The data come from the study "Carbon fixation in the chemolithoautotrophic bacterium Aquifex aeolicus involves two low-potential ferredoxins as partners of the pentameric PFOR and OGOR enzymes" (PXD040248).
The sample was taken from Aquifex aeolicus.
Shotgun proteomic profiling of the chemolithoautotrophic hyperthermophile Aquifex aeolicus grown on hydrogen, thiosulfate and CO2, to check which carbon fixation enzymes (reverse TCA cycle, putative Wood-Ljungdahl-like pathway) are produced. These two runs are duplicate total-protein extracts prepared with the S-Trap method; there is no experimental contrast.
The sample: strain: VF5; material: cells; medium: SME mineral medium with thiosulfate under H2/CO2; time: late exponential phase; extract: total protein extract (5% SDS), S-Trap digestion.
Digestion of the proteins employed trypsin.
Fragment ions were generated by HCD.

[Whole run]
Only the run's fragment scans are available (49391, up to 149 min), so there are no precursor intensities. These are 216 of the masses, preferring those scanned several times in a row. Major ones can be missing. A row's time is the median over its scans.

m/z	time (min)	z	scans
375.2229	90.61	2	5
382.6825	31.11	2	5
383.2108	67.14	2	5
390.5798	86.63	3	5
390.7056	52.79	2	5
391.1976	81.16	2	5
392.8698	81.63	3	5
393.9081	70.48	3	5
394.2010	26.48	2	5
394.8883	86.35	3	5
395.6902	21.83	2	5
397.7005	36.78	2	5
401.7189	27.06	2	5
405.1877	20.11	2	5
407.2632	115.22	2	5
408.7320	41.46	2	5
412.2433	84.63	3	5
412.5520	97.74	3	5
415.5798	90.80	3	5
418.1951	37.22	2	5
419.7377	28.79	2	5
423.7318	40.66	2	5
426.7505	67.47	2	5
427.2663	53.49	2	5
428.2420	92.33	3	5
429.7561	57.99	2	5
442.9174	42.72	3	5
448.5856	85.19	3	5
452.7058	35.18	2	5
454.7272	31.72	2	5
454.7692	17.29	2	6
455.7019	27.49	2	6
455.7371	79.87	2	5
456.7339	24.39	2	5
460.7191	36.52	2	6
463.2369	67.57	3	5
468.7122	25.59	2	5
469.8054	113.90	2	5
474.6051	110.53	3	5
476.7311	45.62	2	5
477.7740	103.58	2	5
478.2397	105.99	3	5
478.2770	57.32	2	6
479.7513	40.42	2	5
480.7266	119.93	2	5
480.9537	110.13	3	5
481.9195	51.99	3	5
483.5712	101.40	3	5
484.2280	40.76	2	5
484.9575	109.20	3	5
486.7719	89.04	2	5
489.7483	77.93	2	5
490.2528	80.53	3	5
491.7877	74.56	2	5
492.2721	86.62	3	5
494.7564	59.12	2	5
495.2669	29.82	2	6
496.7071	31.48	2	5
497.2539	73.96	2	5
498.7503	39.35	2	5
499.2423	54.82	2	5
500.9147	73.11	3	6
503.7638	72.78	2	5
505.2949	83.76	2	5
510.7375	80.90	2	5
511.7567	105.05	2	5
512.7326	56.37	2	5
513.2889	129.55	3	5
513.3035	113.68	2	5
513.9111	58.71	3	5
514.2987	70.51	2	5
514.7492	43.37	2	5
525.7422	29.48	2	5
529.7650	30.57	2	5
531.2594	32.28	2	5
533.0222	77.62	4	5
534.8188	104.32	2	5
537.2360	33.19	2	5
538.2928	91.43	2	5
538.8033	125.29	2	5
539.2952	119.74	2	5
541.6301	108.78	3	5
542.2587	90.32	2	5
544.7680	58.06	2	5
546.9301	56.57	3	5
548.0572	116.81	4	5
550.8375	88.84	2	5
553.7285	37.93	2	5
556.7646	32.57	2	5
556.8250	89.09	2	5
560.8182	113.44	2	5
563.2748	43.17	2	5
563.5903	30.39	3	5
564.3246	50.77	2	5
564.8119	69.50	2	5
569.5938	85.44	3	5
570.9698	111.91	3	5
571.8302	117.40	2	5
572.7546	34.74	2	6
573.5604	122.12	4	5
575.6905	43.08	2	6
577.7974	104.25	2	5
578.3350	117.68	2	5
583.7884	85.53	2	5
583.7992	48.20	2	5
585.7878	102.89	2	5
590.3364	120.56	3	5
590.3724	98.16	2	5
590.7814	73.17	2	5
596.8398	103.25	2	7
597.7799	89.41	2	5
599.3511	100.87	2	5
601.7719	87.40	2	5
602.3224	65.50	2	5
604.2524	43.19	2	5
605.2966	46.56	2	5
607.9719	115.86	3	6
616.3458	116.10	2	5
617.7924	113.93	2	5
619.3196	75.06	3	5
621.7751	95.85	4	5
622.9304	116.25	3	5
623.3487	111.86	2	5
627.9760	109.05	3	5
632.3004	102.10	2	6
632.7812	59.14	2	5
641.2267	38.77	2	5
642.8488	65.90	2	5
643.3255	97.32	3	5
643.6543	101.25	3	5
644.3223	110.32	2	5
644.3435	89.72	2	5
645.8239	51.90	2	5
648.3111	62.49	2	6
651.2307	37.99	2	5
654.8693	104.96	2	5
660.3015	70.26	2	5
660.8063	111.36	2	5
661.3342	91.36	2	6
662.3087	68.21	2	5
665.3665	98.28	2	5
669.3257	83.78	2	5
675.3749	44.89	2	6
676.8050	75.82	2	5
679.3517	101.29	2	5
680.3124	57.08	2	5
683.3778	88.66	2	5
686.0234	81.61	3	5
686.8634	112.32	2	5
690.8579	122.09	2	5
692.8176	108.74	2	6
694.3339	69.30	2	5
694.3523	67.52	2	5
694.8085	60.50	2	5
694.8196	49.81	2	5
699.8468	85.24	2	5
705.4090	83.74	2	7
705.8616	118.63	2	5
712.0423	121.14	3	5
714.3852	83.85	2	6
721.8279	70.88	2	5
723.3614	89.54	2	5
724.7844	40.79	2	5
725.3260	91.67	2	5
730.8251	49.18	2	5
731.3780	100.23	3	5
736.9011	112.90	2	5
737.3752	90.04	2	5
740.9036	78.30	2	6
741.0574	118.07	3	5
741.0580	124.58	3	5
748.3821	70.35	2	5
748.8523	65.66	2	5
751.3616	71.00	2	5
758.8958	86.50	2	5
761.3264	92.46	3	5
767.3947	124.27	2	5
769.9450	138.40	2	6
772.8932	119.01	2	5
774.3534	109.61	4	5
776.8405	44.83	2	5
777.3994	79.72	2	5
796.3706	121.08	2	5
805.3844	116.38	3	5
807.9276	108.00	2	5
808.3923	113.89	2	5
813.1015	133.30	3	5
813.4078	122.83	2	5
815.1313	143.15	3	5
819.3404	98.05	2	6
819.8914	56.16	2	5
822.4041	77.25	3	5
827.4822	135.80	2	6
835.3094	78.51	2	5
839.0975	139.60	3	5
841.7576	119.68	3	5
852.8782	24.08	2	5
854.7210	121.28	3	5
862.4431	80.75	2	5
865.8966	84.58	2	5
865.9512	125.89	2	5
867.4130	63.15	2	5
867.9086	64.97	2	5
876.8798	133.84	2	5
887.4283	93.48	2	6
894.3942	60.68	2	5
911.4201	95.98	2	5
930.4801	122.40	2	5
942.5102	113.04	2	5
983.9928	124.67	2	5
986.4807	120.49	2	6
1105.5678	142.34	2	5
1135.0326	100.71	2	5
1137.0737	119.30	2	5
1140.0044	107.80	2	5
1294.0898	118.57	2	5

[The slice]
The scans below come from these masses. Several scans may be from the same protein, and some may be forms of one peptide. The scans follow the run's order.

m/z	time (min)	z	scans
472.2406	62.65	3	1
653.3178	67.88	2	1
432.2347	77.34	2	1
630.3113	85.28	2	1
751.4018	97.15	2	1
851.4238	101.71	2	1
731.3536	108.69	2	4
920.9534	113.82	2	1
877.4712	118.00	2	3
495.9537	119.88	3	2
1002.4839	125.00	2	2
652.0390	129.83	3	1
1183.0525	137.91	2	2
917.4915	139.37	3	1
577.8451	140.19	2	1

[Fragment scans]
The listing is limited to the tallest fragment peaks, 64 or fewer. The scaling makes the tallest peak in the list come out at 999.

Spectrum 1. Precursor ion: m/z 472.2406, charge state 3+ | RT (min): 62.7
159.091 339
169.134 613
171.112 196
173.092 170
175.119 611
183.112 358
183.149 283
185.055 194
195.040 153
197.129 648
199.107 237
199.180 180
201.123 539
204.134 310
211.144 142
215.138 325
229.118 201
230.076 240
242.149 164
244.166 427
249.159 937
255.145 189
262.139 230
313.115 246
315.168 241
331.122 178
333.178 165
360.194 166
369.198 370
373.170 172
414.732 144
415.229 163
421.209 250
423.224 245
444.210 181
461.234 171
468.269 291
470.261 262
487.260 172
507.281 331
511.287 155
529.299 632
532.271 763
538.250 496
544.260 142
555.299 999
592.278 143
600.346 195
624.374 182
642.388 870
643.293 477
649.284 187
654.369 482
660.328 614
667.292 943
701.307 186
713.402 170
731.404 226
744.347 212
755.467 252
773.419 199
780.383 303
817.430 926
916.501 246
Proposed peptide: DNTAPVYVSVGHR
Certainty: 0.99
Other possibilities: n/a
From: Endonuclease V (nfi, O66824)
Explained peaks: 175.12 -> y1+, 230.08 -> b2+, 313.12 -> b3-H2O+, 331.12 -> b3+, 360.19 -> internal-PVY, 369.20 -> y3+, 468.27 -> y4+, 507.28 -> y9++, 555.30 -> y5+, 654.37 -> y6+, 817.43 -> y7+, 916.50 -> y8+

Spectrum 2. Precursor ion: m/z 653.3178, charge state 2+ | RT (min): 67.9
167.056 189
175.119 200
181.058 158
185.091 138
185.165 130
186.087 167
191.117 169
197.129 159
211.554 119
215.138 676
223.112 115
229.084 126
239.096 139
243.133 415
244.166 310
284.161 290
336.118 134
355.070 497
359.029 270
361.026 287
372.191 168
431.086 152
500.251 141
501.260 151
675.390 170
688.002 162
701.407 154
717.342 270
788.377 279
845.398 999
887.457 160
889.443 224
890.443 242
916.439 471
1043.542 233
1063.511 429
Proposed peptide: ELFAGASEEQPK
Certainty: 0.99
Other possibilities: n/a
From: Uncharacterized globin-like protein aq_211 (aq_211, O66586)
Explained peaks: 215.14 -> a2+, 243.13 -> b2+, 244.17 -> y2+, 372.19 -> b3-H2O+, 500.25 -> b5-H2O+, 501.26 -> y4+, 717.34 -> y6+, 788.38 -> y7+, 845.40 -> y8+, 916.44 -> y9+, 1063.51 -> y10+

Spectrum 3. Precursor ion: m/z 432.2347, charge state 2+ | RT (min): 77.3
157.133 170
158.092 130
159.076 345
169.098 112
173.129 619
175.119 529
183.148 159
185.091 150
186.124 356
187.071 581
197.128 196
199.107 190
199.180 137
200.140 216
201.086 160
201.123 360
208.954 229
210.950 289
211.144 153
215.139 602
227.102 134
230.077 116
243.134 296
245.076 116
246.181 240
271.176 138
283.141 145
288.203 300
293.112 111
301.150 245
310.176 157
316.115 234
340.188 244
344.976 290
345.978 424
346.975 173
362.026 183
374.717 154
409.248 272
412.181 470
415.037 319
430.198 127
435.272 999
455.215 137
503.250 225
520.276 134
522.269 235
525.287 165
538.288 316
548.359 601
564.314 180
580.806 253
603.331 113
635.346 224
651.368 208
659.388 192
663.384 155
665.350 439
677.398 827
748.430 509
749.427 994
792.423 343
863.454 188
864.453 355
Proposed peptide: ADEIFLR
Certainty: 0.99
Other possibilities: n/a
From: PNPLA domain-containing protein (aq_1386, O67393)
Explained peaks: 158.09 -> y1-NH3+, 159.08 -> a2+, 175.12 -> y1+, 187.07 -> b2+, 271.18 -> y2-NH3+, 288.20 -> y2+, 316.12 -> b3+, 435.27 -> y3+, 548.36 -> y4+, 659.39 -> y5-H2O+, 677.40 -> y5+, 792.42 -> y6+

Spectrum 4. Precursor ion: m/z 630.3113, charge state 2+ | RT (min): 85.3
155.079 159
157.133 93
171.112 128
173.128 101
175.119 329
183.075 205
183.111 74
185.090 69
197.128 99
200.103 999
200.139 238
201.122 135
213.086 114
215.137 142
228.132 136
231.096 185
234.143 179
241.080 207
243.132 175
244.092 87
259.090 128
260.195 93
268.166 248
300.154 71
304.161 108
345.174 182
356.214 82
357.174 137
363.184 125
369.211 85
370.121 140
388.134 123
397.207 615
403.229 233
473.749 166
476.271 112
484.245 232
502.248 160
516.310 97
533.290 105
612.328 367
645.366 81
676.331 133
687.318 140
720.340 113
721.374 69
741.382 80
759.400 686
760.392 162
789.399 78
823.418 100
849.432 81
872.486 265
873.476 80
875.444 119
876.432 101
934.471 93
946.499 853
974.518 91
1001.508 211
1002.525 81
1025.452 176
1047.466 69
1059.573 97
Proposed peptide: unknown

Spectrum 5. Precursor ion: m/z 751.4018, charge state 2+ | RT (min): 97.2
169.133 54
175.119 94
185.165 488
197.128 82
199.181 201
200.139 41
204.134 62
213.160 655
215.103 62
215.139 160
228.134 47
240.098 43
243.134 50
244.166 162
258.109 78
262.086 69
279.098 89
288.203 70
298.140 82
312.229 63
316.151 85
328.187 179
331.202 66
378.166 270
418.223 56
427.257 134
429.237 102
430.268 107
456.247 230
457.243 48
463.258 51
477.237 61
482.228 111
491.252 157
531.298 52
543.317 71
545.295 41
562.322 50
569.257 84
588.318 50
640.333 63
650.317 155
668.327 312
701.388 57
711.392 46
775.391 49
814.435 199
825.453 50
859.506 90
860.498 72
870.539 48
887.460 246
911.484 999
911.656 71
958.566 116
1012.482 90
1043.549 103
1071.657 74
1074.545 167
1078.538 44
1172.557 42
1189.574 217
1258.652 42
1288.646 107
Proposed peptide: none found

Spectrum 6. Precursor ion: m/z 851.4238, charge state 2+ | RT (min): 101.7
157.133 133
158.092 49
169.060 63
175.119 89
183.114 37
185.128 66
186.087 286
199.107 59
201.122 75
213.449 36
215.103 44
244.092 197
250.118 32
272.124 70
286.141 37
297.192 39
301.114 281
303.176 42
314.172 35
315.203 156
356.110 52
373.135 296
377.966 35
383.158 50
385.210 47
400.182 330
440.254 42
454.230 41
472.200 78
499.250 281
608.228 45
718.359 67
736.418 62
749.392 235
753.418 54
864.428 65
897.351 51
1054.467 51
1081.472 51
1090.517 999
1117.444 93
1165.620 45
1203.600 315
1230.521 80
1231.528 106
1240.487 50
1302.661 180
Proposed peptide: NADVVLPEDTPVYNR
Certainty: 0.99
Other possibilities: n/a
From: Cation transporting ATPase (E1-E2 family) (ctrA1, O66938)
Explained peaks: 158.09 -> a2+, 169.06 -> b2-NH3+, 175.12 -> y1+, 186.09 -> b2+, 199.11 -> internal-TP, 215.10 -> internal-DV, 286.14 -> internal-ADV, 301.11 -> b3+, 314.17 -> internal-DVV, 383.16 -> b4-NH3+, 385.21 -> internal-ADVV, 400.18 -> b4+, 499.25 -> b5+, 749.39 -> y6+, 864.43 -> y7+, 1090.52 -> y9+, 1203.60 -> y10+, 1302.66 -> y11+

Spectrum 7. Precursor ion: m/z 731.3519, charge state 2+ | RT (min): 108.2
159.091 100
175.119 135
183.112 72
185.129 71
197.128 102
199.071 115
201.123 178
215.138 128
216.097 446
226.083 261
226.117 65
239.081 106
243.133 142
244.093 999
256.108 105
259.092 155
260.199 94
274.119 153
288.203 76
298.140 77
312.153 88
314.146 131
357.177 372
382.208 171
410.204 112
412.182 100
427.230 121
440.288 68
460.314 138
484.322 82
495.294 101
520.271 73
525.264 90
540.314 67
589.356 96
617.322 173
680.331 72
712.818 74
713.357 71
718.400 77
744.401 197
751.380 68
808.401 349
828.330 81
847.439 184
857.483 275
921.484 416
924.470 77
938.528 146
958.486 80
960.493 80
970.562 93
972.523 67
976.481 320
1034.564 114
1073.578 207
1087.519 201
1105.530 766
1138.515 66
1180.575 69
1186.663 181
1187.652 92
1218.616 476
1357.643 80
Proposed peptide: NEIEEEEESLIK
Certainty: 0.99
Other possibilities: n/a
From: Cation transporting ATPase (E1-E2 family) (ctrA1, O66938)
Explained peaks: 183.11 -> internal-SL-H2O, 201.12 -> internal-SL, 215.14 -> internal-EI-CO, 216.10 -> a2+, 226.08 -> b2-H2O+, 243.13 -> internal-EI, 244.09 -> b2+, 259.09 -> internal-EE, 260.20 -> y2+, 357.18 -> b3+, 460.31 -> y4+, 589.36 -> y5+, 718.40 -> y6+, 847.44 -> y7+, 958.49 -> y8-H2O+, 976.48 -> y8+, 1087.52 -> y9-H2O+, 1105.53 -> y9+, 1218.62 -> y10+

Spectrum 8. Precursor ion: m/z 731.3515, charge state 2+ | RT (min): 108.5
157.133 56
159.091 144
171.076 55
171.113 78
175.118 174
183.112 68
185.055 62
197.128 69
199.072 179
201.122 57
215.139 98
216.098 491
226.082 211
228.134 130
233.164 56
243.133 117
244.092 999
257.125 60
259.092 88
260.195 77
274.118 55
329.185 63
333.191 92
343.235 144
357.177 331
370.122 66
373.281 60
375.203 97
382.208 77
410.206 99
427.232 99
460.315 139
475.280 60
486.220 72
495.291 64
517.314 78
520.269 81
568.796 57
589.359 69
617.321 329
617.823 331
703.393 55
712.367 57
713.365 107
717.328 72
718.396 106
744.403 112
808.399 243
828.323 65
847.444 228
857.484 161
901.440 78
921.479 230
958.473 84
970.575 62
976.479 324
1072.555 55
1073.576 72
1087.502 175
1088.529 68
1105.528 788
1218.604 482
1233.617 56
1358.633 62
Same precursor as scan 7 and at about the same time. Recurring here: scan 7's y2+, y4+, y5+, y6+, y7+, y8+, y9+ and y10+.
Proposed peptide: NEIEEEEESLIK
Certainty: 0.99
Other possibilities: n/a
From: Cation transporting ATPase (E1-E2 family) (ctrA1, O66938)
Explained peaks: 183.11 -> internal-SL-H2O, 201.12 -> internal-SL, 215.14 -> internal-EI-CO, 216.10 -> a2+, 226.08 -> b2-H2O+, 243.13 -> internal-EI, 244.09 -> b2+, 259.09 -> internal-EE, 260.20 -> y2+, 329.19 -> a3+, 357.18 -> b3+, 373.28 -> y3+, 460.32 -> y4+, 486.22 -> b4+, 589.36 -> y5+, 718.40 -> y6+, 847.44 -> y7+, 958.47 -> y8-H2O+, 976.48 -> y8+, 1087.50 -> y9-H2O+, 1105.53 -> y9+, 1218.60 -> y10+

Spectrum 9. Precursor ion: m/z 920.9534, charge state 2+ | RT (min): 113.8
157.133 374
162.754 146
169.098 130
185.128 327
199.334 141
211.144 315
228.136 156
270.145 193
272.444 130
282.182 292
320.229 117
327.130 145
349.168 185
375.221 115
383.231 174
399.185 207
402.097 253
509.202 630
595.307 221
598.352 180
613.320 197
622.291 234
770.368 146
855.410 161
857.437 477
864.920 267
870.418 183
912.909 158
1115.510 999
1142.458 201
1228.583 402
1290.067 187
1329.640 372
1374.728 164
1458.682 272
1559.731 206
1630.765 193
Proposed peptide: LPATETLGSTTFIC[Carbamidomethyl]SDK
Certainty: 0.99
Other possibilities: n/a
From: Cation transporting ATPase (E1-E2 family) (ctrA1, O66938)
Explained peaks: 169.10 -> internal-PA, 211.14 -> b2+, 270.15 -> internal-PAT, 282.18 -> b3+, 349.17 -> y3+, 383.23 -> b4+, 509.20 -> y4+, 595.31 -> b6-H2O+, 613.32 -> b6+, 622.29 -> y5+, 855.41 -> y16-H2O++, 870.42 -> y7+, 1115.51 -> y10+, 1228.58 -> y11+, 1329.64 -> y12+, 1458.68 -> y13+, 1559.73 -> y14+, 1630.77 -> y15+

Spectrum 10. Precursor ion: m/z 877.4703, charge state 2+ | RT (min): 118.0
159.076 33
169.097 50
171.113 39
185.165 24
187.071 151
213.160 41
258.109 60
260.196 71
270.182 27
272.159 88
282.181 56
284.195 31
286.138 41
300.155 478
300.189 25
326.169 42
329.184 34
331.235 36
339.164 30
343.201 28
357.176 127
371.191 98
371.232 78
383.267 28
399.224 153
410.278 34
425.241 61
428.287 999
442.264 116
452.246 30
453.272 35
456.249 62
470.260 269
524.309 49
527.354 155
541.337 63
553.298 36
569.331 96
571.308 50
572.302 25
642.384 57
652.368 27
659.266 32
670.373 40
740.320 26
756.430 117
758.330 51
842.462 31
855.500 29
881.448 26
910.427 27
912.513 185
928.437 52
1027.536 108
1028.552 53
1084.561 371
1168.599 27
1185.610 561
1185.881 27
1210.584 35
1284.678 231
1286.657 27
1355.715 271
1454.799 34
Proposed peptide: GEIVAVTGDGVNDVPALK
Certainty: 0.99
Other possibilities: n/a
From: Cation transporting ATPase (E1-E2 family) (ctrA1, O66938)
Explained peaks: 159.08 -> a2+, 169.10 -> internal-PA, 171.11 -> internal-VA, 185.17 -> internal-IV-CO, 187.07 -> b2+, 213.16 -> internal-IV, 260.20 -> y2+, 270.18 -> internal-VAV, 272.16 -> a3+, 282.18 -> internal-PAL, 284.20 -> internal-IVA, 300.16 -> b3+, 329.18 -> internal-AVTG, 331.24 -> y3+, 383.27 -> internal-IVAV, 399.22 -> b4+, 410.28 -> y4-H2O+, 428.29 -> y4+, 442.26 -> a5+, 452.25 -> b5-H2O+, 470.26 -> b5+, 527.35 -> y5+, 541.34 -> a6+, 569.33 -> b6+, 642.38 -> y6+, 652.37 -> b7-H2O+, 670.37 -> b7+, 756.43 -> y7+, 855.50 -> y8+, 912.51 -> y9+, 1027.54 -> y10+, 1084.56 -> y11+, 1185.61 -> y12+, 1284.68 -> y13+, 1355.72 -> y14+, 1454.80 -> y15+

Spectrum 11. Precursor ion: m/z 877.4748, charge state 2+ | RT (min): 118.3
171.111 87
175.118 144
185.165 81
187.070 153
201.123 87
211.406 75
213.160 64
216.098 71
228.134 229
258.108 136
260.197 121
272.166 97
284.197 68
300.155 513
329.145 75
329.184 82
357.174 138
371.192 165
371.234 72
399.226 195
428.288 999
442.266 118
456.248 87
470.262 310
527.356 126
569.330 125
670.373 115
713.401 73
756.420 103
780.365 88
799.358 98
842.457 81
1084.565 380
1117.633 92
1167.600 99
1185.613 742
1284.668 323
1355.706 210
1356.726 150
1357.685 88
The same precursor as scan 10 and at about the same time. The peaks in common include that scan's y2+, y4+, y5+, y7+, y11+, y12+, y13+ and y14+.
Proposed peptide: GEIVAVTGDGVNDVPALK
Certainty: 0.90
Other possibilities: n/a
From: Cation transporting ATPase (E1-E2 family) (ctrA1, O66938)
Explained peaks: 171.11 -> internal-VA, 185.17 -> internal-IV-CO, 187.07 -> b2+, 201.12 -> internal-VT, 213.16 -> internal-IV, 260.20 -> y2+, 272.17 -> a3+, 284.20 -> internal-IVA, 300.16 -> b3+, 329.15 -> internal-VND, 329.18 -> internal-AVTG, 399.23 -> b4+, 428.29 -> y4+, 442.27 -> a5+, 470.26 -> b5+, 527.36 -> y5+, 569.33 -> b6+, 670.37 -> b7+, 756.42 -> y7+, 1084.57 -> y11+, 1167.60 -> y12-H2O+, 1185.61 -> y12+, 1284.67 -> y13+, 1355.71 -> y14+

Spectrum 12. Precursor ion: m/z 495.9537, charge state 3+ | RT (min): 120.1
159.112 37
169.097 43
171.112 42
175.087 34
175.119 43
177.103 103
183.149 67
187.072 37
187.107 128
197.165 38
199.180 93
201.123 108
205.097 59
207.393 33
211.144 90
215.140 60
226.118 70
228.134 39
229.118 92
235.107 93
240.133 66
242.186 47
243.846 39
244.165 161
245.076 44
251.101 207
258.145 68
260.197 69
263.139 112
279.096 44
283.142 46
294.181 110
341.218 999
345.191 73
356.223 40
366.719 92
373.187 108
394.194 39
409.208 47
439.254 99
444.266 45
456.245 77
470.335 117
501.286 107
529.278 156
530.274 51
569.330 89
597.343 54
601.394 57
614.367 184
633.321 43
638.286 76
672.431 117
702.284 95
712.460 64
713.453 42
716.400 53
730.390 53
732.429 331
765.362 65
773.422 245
Proposed peptide: LKPAGFVGFLDPPK
Certainty: 0.99
Other possibilities: n/a
From: Cation transporting ATPase (E1-E2 family) (ctrA1, O66938)
Explained peaks: 171.11 -> y3++, 226.12 -> internal-PAG, 242.19 -> b2+, 244.17 -> y2+, 341.22 -> y3+, 373.19 -> internal-PAGF, 456.25 -> y4+, 529.28 -> internal-PAGFVG, 530.27 -> y10-NH3++, 569.33 -> y5+, 597.34 -> b6-NH3+, 614.37 -> b6+, 716.40 -> y6+, 773.42 -> y7+

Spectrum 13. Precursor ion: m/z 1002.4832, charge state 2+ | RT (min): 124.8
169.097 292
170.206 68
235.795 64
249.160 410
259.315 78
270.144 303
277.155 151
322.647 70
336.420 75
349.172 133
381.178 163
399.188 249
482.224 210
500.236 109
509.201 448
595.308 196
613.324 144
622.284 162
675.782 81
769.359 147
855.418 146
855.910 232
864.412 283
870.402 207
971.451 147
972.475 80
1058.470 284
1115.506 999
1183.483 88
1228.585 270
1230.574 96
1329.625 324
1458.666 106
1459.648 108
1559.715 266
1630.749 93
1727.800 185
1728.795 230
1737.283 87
Against scan 9, this peptide measures about 163.06 Da heavier. The peaks in common include that scan's y5+, y7+, y10+, y11+, y12+, y13+, y14+ and y15+.
Proposed peptide: YLPATETLGSTTFIC[Carbamidomethyl]SDK
Certainty: 0.99
Other possibilities: n/a
From: Cation transporting ATPase (E1-E2 family) (ctrA1, O66938)
Explained peaks: 169.10 -> internal-PA, 249.16 -> a2+, 270.14 -> internal-PAT, 277.16 -> b2+, 349.17 -> y3+, 399.19 -> internal-PATE, 500.24 -> internal-PATET, 509.20 -> y4+, 622.28 -> y5+, 769.36 -> y6+, 855.42 -> y16-H2O++, 855.91 -> y16-NH3++, 864.41 -> y16++, 870.40 -> y7+, 971.45 -> y8+, 1058.47 -> y9+, 1115.51 -> y10+, 1228.59 -> y11+, 1329.63 -> y12+, 1458.67 -> y13+, 1559.72 -> y14+, 1630.75 -> y15+, 1727.80 -> y16+, 1728.80 -> y16+ iso1

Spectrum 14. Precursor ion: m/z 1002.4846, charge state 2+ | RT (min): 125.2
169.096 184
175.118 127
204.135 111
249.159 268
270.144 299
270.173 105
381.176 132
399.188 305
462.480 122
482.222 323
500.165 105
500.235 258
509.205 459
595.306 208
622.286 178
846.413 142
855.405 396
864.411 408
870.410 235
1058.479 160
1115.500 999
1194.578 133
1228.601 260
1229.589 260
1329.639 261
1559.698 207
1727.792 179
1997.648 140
Same precursor as scan 13 and at about the same time. The peaks in common include that scan's y7+, y9+, y10+, y11+, y12+, y14+, y16+ and y16++.
Proposed peptide: YLPATETLGSTTFIC[Carbamidomethyl]SDK
Certainty: 0.99
Other possibilities: n/a
From: Cation transporting ATPase (E1-E2 family) (ctrA1, O66938)
Explained peaks: 169.10 -> internal-PA, 249.16 -> a2+, 270.14 -> internal-PAT, 399.19 -> internal-PATE, 500.24 -> internal-PATET, 509.21 -> y4+, 622.29 -> y5+, 855.41 -> y16-H2O++, 864.41 -> y16++, 870.41 -> y7+, 1058.48 -> y9+, 1115.50 -> y10+, 1228.60 -> y11+, 1329.64 -> y12+, 1559.70 -> y14+, 1727.79 -> y16+

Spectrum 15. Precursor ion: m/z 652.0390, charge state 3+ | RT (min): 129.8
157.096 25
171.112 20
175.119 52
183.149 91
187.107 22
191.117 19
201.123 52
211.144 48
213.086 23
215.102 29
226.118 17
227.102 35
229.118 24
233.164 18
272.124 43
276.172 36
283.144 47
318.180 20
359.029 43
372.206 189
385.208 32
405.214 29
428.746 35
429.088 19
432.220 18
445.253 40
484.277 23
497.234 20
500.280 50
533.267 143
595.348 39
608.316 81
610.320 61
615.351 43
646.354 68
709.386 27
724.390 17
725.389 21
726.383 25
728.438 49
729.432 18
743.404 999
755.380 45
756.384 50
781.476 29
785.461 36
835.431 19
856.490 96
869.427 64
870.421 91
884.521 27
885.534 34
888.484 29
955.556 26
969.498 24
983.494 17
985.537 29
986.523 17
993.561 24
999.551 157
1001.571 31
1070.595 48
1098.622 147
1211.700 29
Proposed peptide: FKEPIIGVDVLPITQER
Certainty: 0.99
Other possibilities: n/a
From: PNPLA domain-containing protein (aq_1386, O67393)
Explained peaks: 157.10 -> internal-GV, 171.11 -> internal-IG, 175.12 -> y1+, 183.15 -> internal-PI-CO, 187.11 -> internal-VD-CO, 211.14 -> internal-PI, 215.10 -> internal-VD, 227.10 -> internal-EP, 272.12 -> internal-GVD, 276.17 -> b2+, 372.21 -> y6++, 385.21 -> internal-IGVD, 405.21 -> b3+, 428.75 -> y7++, 432.22 -> y3+, 500.28 -> b9++, 533.27 -> y4+, 595.35 -> internal-PIIGVD, 615.35 -> b5+, 646.35 -> y5+, 725.39 -> y6-H2O+, 726.38 -> y6-NH3+, 728.44 -> b6+, 743.40 -> y6+, 785.46 -> b7+, 856.49 -> y7+, 884.52 -> b8+, 955.56 -> y8+, 999.55 -> b9+, 1070.60 -> y9+, 1098.62 -> b10+, 1211.70 -> b11+

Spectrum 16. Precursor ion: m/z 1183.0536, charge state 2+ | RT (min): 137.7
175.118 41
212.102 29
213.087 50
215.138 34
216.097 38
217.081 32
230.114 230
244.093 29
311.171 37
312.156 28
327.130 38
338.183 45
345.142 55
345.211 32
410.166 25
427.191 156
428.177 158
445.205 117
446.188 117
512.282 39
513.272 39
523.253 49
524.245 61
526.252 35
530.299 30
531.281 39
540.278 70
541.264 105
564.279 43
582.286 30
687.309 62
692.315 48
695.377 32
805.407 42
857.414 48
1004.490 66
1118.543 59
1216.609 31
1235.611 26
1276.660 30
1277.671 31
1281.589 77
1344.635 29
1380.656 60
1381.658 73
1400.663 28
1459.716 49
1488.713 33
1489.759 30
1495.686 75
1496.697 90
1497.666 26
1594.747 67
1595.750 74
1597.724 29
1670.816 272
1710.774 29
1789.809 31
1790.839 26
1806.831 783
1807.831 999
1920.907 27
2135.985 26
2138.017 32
Proposed peptide: unassigned

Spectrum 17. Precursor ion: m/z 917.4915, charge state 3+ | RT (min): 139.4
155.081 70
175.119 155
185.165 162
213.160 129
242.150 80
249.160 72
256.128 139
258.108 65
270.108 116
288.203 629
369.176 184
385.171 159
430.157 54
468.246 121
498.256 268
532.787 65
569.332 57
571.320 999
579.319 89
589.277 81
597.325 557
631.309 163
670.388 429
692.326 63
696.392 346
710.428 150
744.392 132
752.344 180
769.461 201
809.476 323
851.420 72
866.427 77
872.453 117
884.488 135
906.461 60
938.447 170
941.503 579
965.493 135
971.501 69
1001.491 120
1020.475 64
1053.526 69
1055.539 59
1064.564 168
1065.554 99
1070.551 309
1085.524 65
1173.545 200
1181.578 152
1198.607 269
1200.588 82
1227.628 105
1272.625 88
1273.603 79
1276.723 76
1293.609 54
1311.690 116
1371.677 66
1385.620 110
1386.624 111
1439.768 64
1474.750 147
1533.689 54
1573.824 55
Proposed peptide: VIPASELVPGDVVYIQEGDVVPADIR
Certainty: 0.98
Other possibilities: n/a
From: Cation transporting ATPase (E1-E2 family) (ctrA1, O66938)
Explained peaks: 155.08 -> internal-PG, 175.12 -> y1+, 185.17 -> a2+, 213.16 -> b2+, 242.15 -> internal-IQ, 256.13 -> internal-PAS, 258.11 -> internal-QE, 270.11 -> internal-PGD, 288.20 -> y2+, 369.18 -> internal-VPGD, 385.17 -> internal-PASE, 430.16 -> internal-QEGD, 468.25 -> internal-PGDVV, 498.26 -> internal-PASEL, 569.33 -> a6+, 571.32 -> y5+, 579.32 -> b6-H2O+, 597.33 -> b6+, 631.31 -> internal-PGDVVY, 670.39 -> y6+, 769.46 -> y7+, 809.48 -> b8+, 884.49 -> y8+, 941.50 -> y9+, 971.50 -> y18++, 1053.53 -> y10-NH3+, 1070.55 -> y10+, 1181.58 -> y11-NH3+, 1198.61 -> y11+, 1276.72 -> b13+, 1311.69 -> y12+, 1439.77 -> b14+, 1474.75 -> y13+, 1573.82 -> y14+

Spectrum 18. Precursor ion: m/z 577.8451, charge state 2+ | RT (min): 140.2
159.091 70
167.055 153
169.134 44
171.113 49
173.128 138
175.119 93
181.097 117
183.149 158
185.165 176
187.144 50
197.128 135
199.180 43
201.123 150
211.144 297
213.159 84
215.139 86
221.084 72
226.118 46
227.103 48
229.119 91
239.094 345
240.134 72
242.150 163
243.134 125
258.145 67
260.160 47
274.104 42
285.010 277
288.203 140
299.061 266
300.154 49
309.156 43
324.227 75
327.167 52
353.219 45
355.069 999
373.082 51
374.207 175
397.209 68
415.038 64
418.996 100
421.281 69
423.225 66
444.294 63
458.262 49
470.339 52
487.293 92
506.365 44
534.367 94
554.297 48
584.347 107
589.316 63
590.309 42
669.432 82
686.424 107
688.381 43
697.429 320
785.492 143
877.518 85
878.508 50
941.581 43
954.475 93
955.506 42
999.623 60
Proposed peptide: LPLPLYPTQI
Certainty: 0.99
Other possibilities: n/a
From: Cation transporting ATPase (E1-E2 family) (ctrA1, O66938)
Explained peaks: 183.15 -> a2+, 211.14 -> b2+, 242.15 -> y2-H2O+, 243.13 -> y2-NH3+, 260.16 -> y2+, 324.23 -> b3+, 421.28 -> b4+, 458.26 -> y4+, 534.37 -> b5+, 669.43 -> a6+, 697.43 -> b6+, 877.52 -> b8-H2O+

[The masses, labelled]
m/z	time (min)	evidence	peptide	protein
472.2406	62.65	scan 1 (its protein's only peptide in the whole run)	DNTAPVYVSVGHR	nfi (rests on one peptide)
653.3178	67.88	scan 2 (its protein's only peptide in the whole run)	ELFAGASEEQPK	aq_211 (rests on one peptide)
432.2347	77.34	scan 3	ADEIFLR	PNPLA domain-containing protein (O67393)
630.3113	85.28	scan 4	no label	-
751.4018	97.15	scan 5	no label	-
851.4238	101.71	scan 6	NADVVLPEDTPVYNR	ctrA1
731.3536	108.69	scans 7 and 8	NEIEEEEESLIK	ctrA1
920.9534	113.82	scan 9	LPATETLGSTTFIC[Carbamidomethyl]SDK	ctrA1
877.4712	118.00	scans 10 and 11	GEIVAVTGDGVNDVPALK	ctrA1
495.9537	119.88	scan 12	LKPAGFVGFLDPPK	ctrA1
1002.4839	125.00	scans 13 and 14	YLPATETLGSTTFIC[Carbamidomethyl]SDK	ctrA1
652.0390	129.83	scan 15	FKEPIIGVDVLPITQER	PNPLA domain-containing protein (O67393)
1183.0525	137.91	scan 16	no label	-
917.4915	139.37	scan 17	VIPASELVPGDVVYIQEGDVVPADIR	ctrA1
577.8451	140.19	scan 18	LPLPLYPTQI	ctrA1

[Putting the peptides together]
- Scans 3 and 15: 2 peptides of PNPLA domain-containing protein (aq_1386, O67393). These scans cover residues 175-191 and 238-244 of its 259 residues.
- Scans 6, 7, 8, 9, 10, 11, 12, 13, 14, 17 and 18: 8 peptides of Cation transporting ATPase (E1-E2 family) (ctrA1, O66938). These scans cover residues 38-49, 125-150, 174-188, 308-325, 468-481, 568-585 and 656-665 of its 835 residues.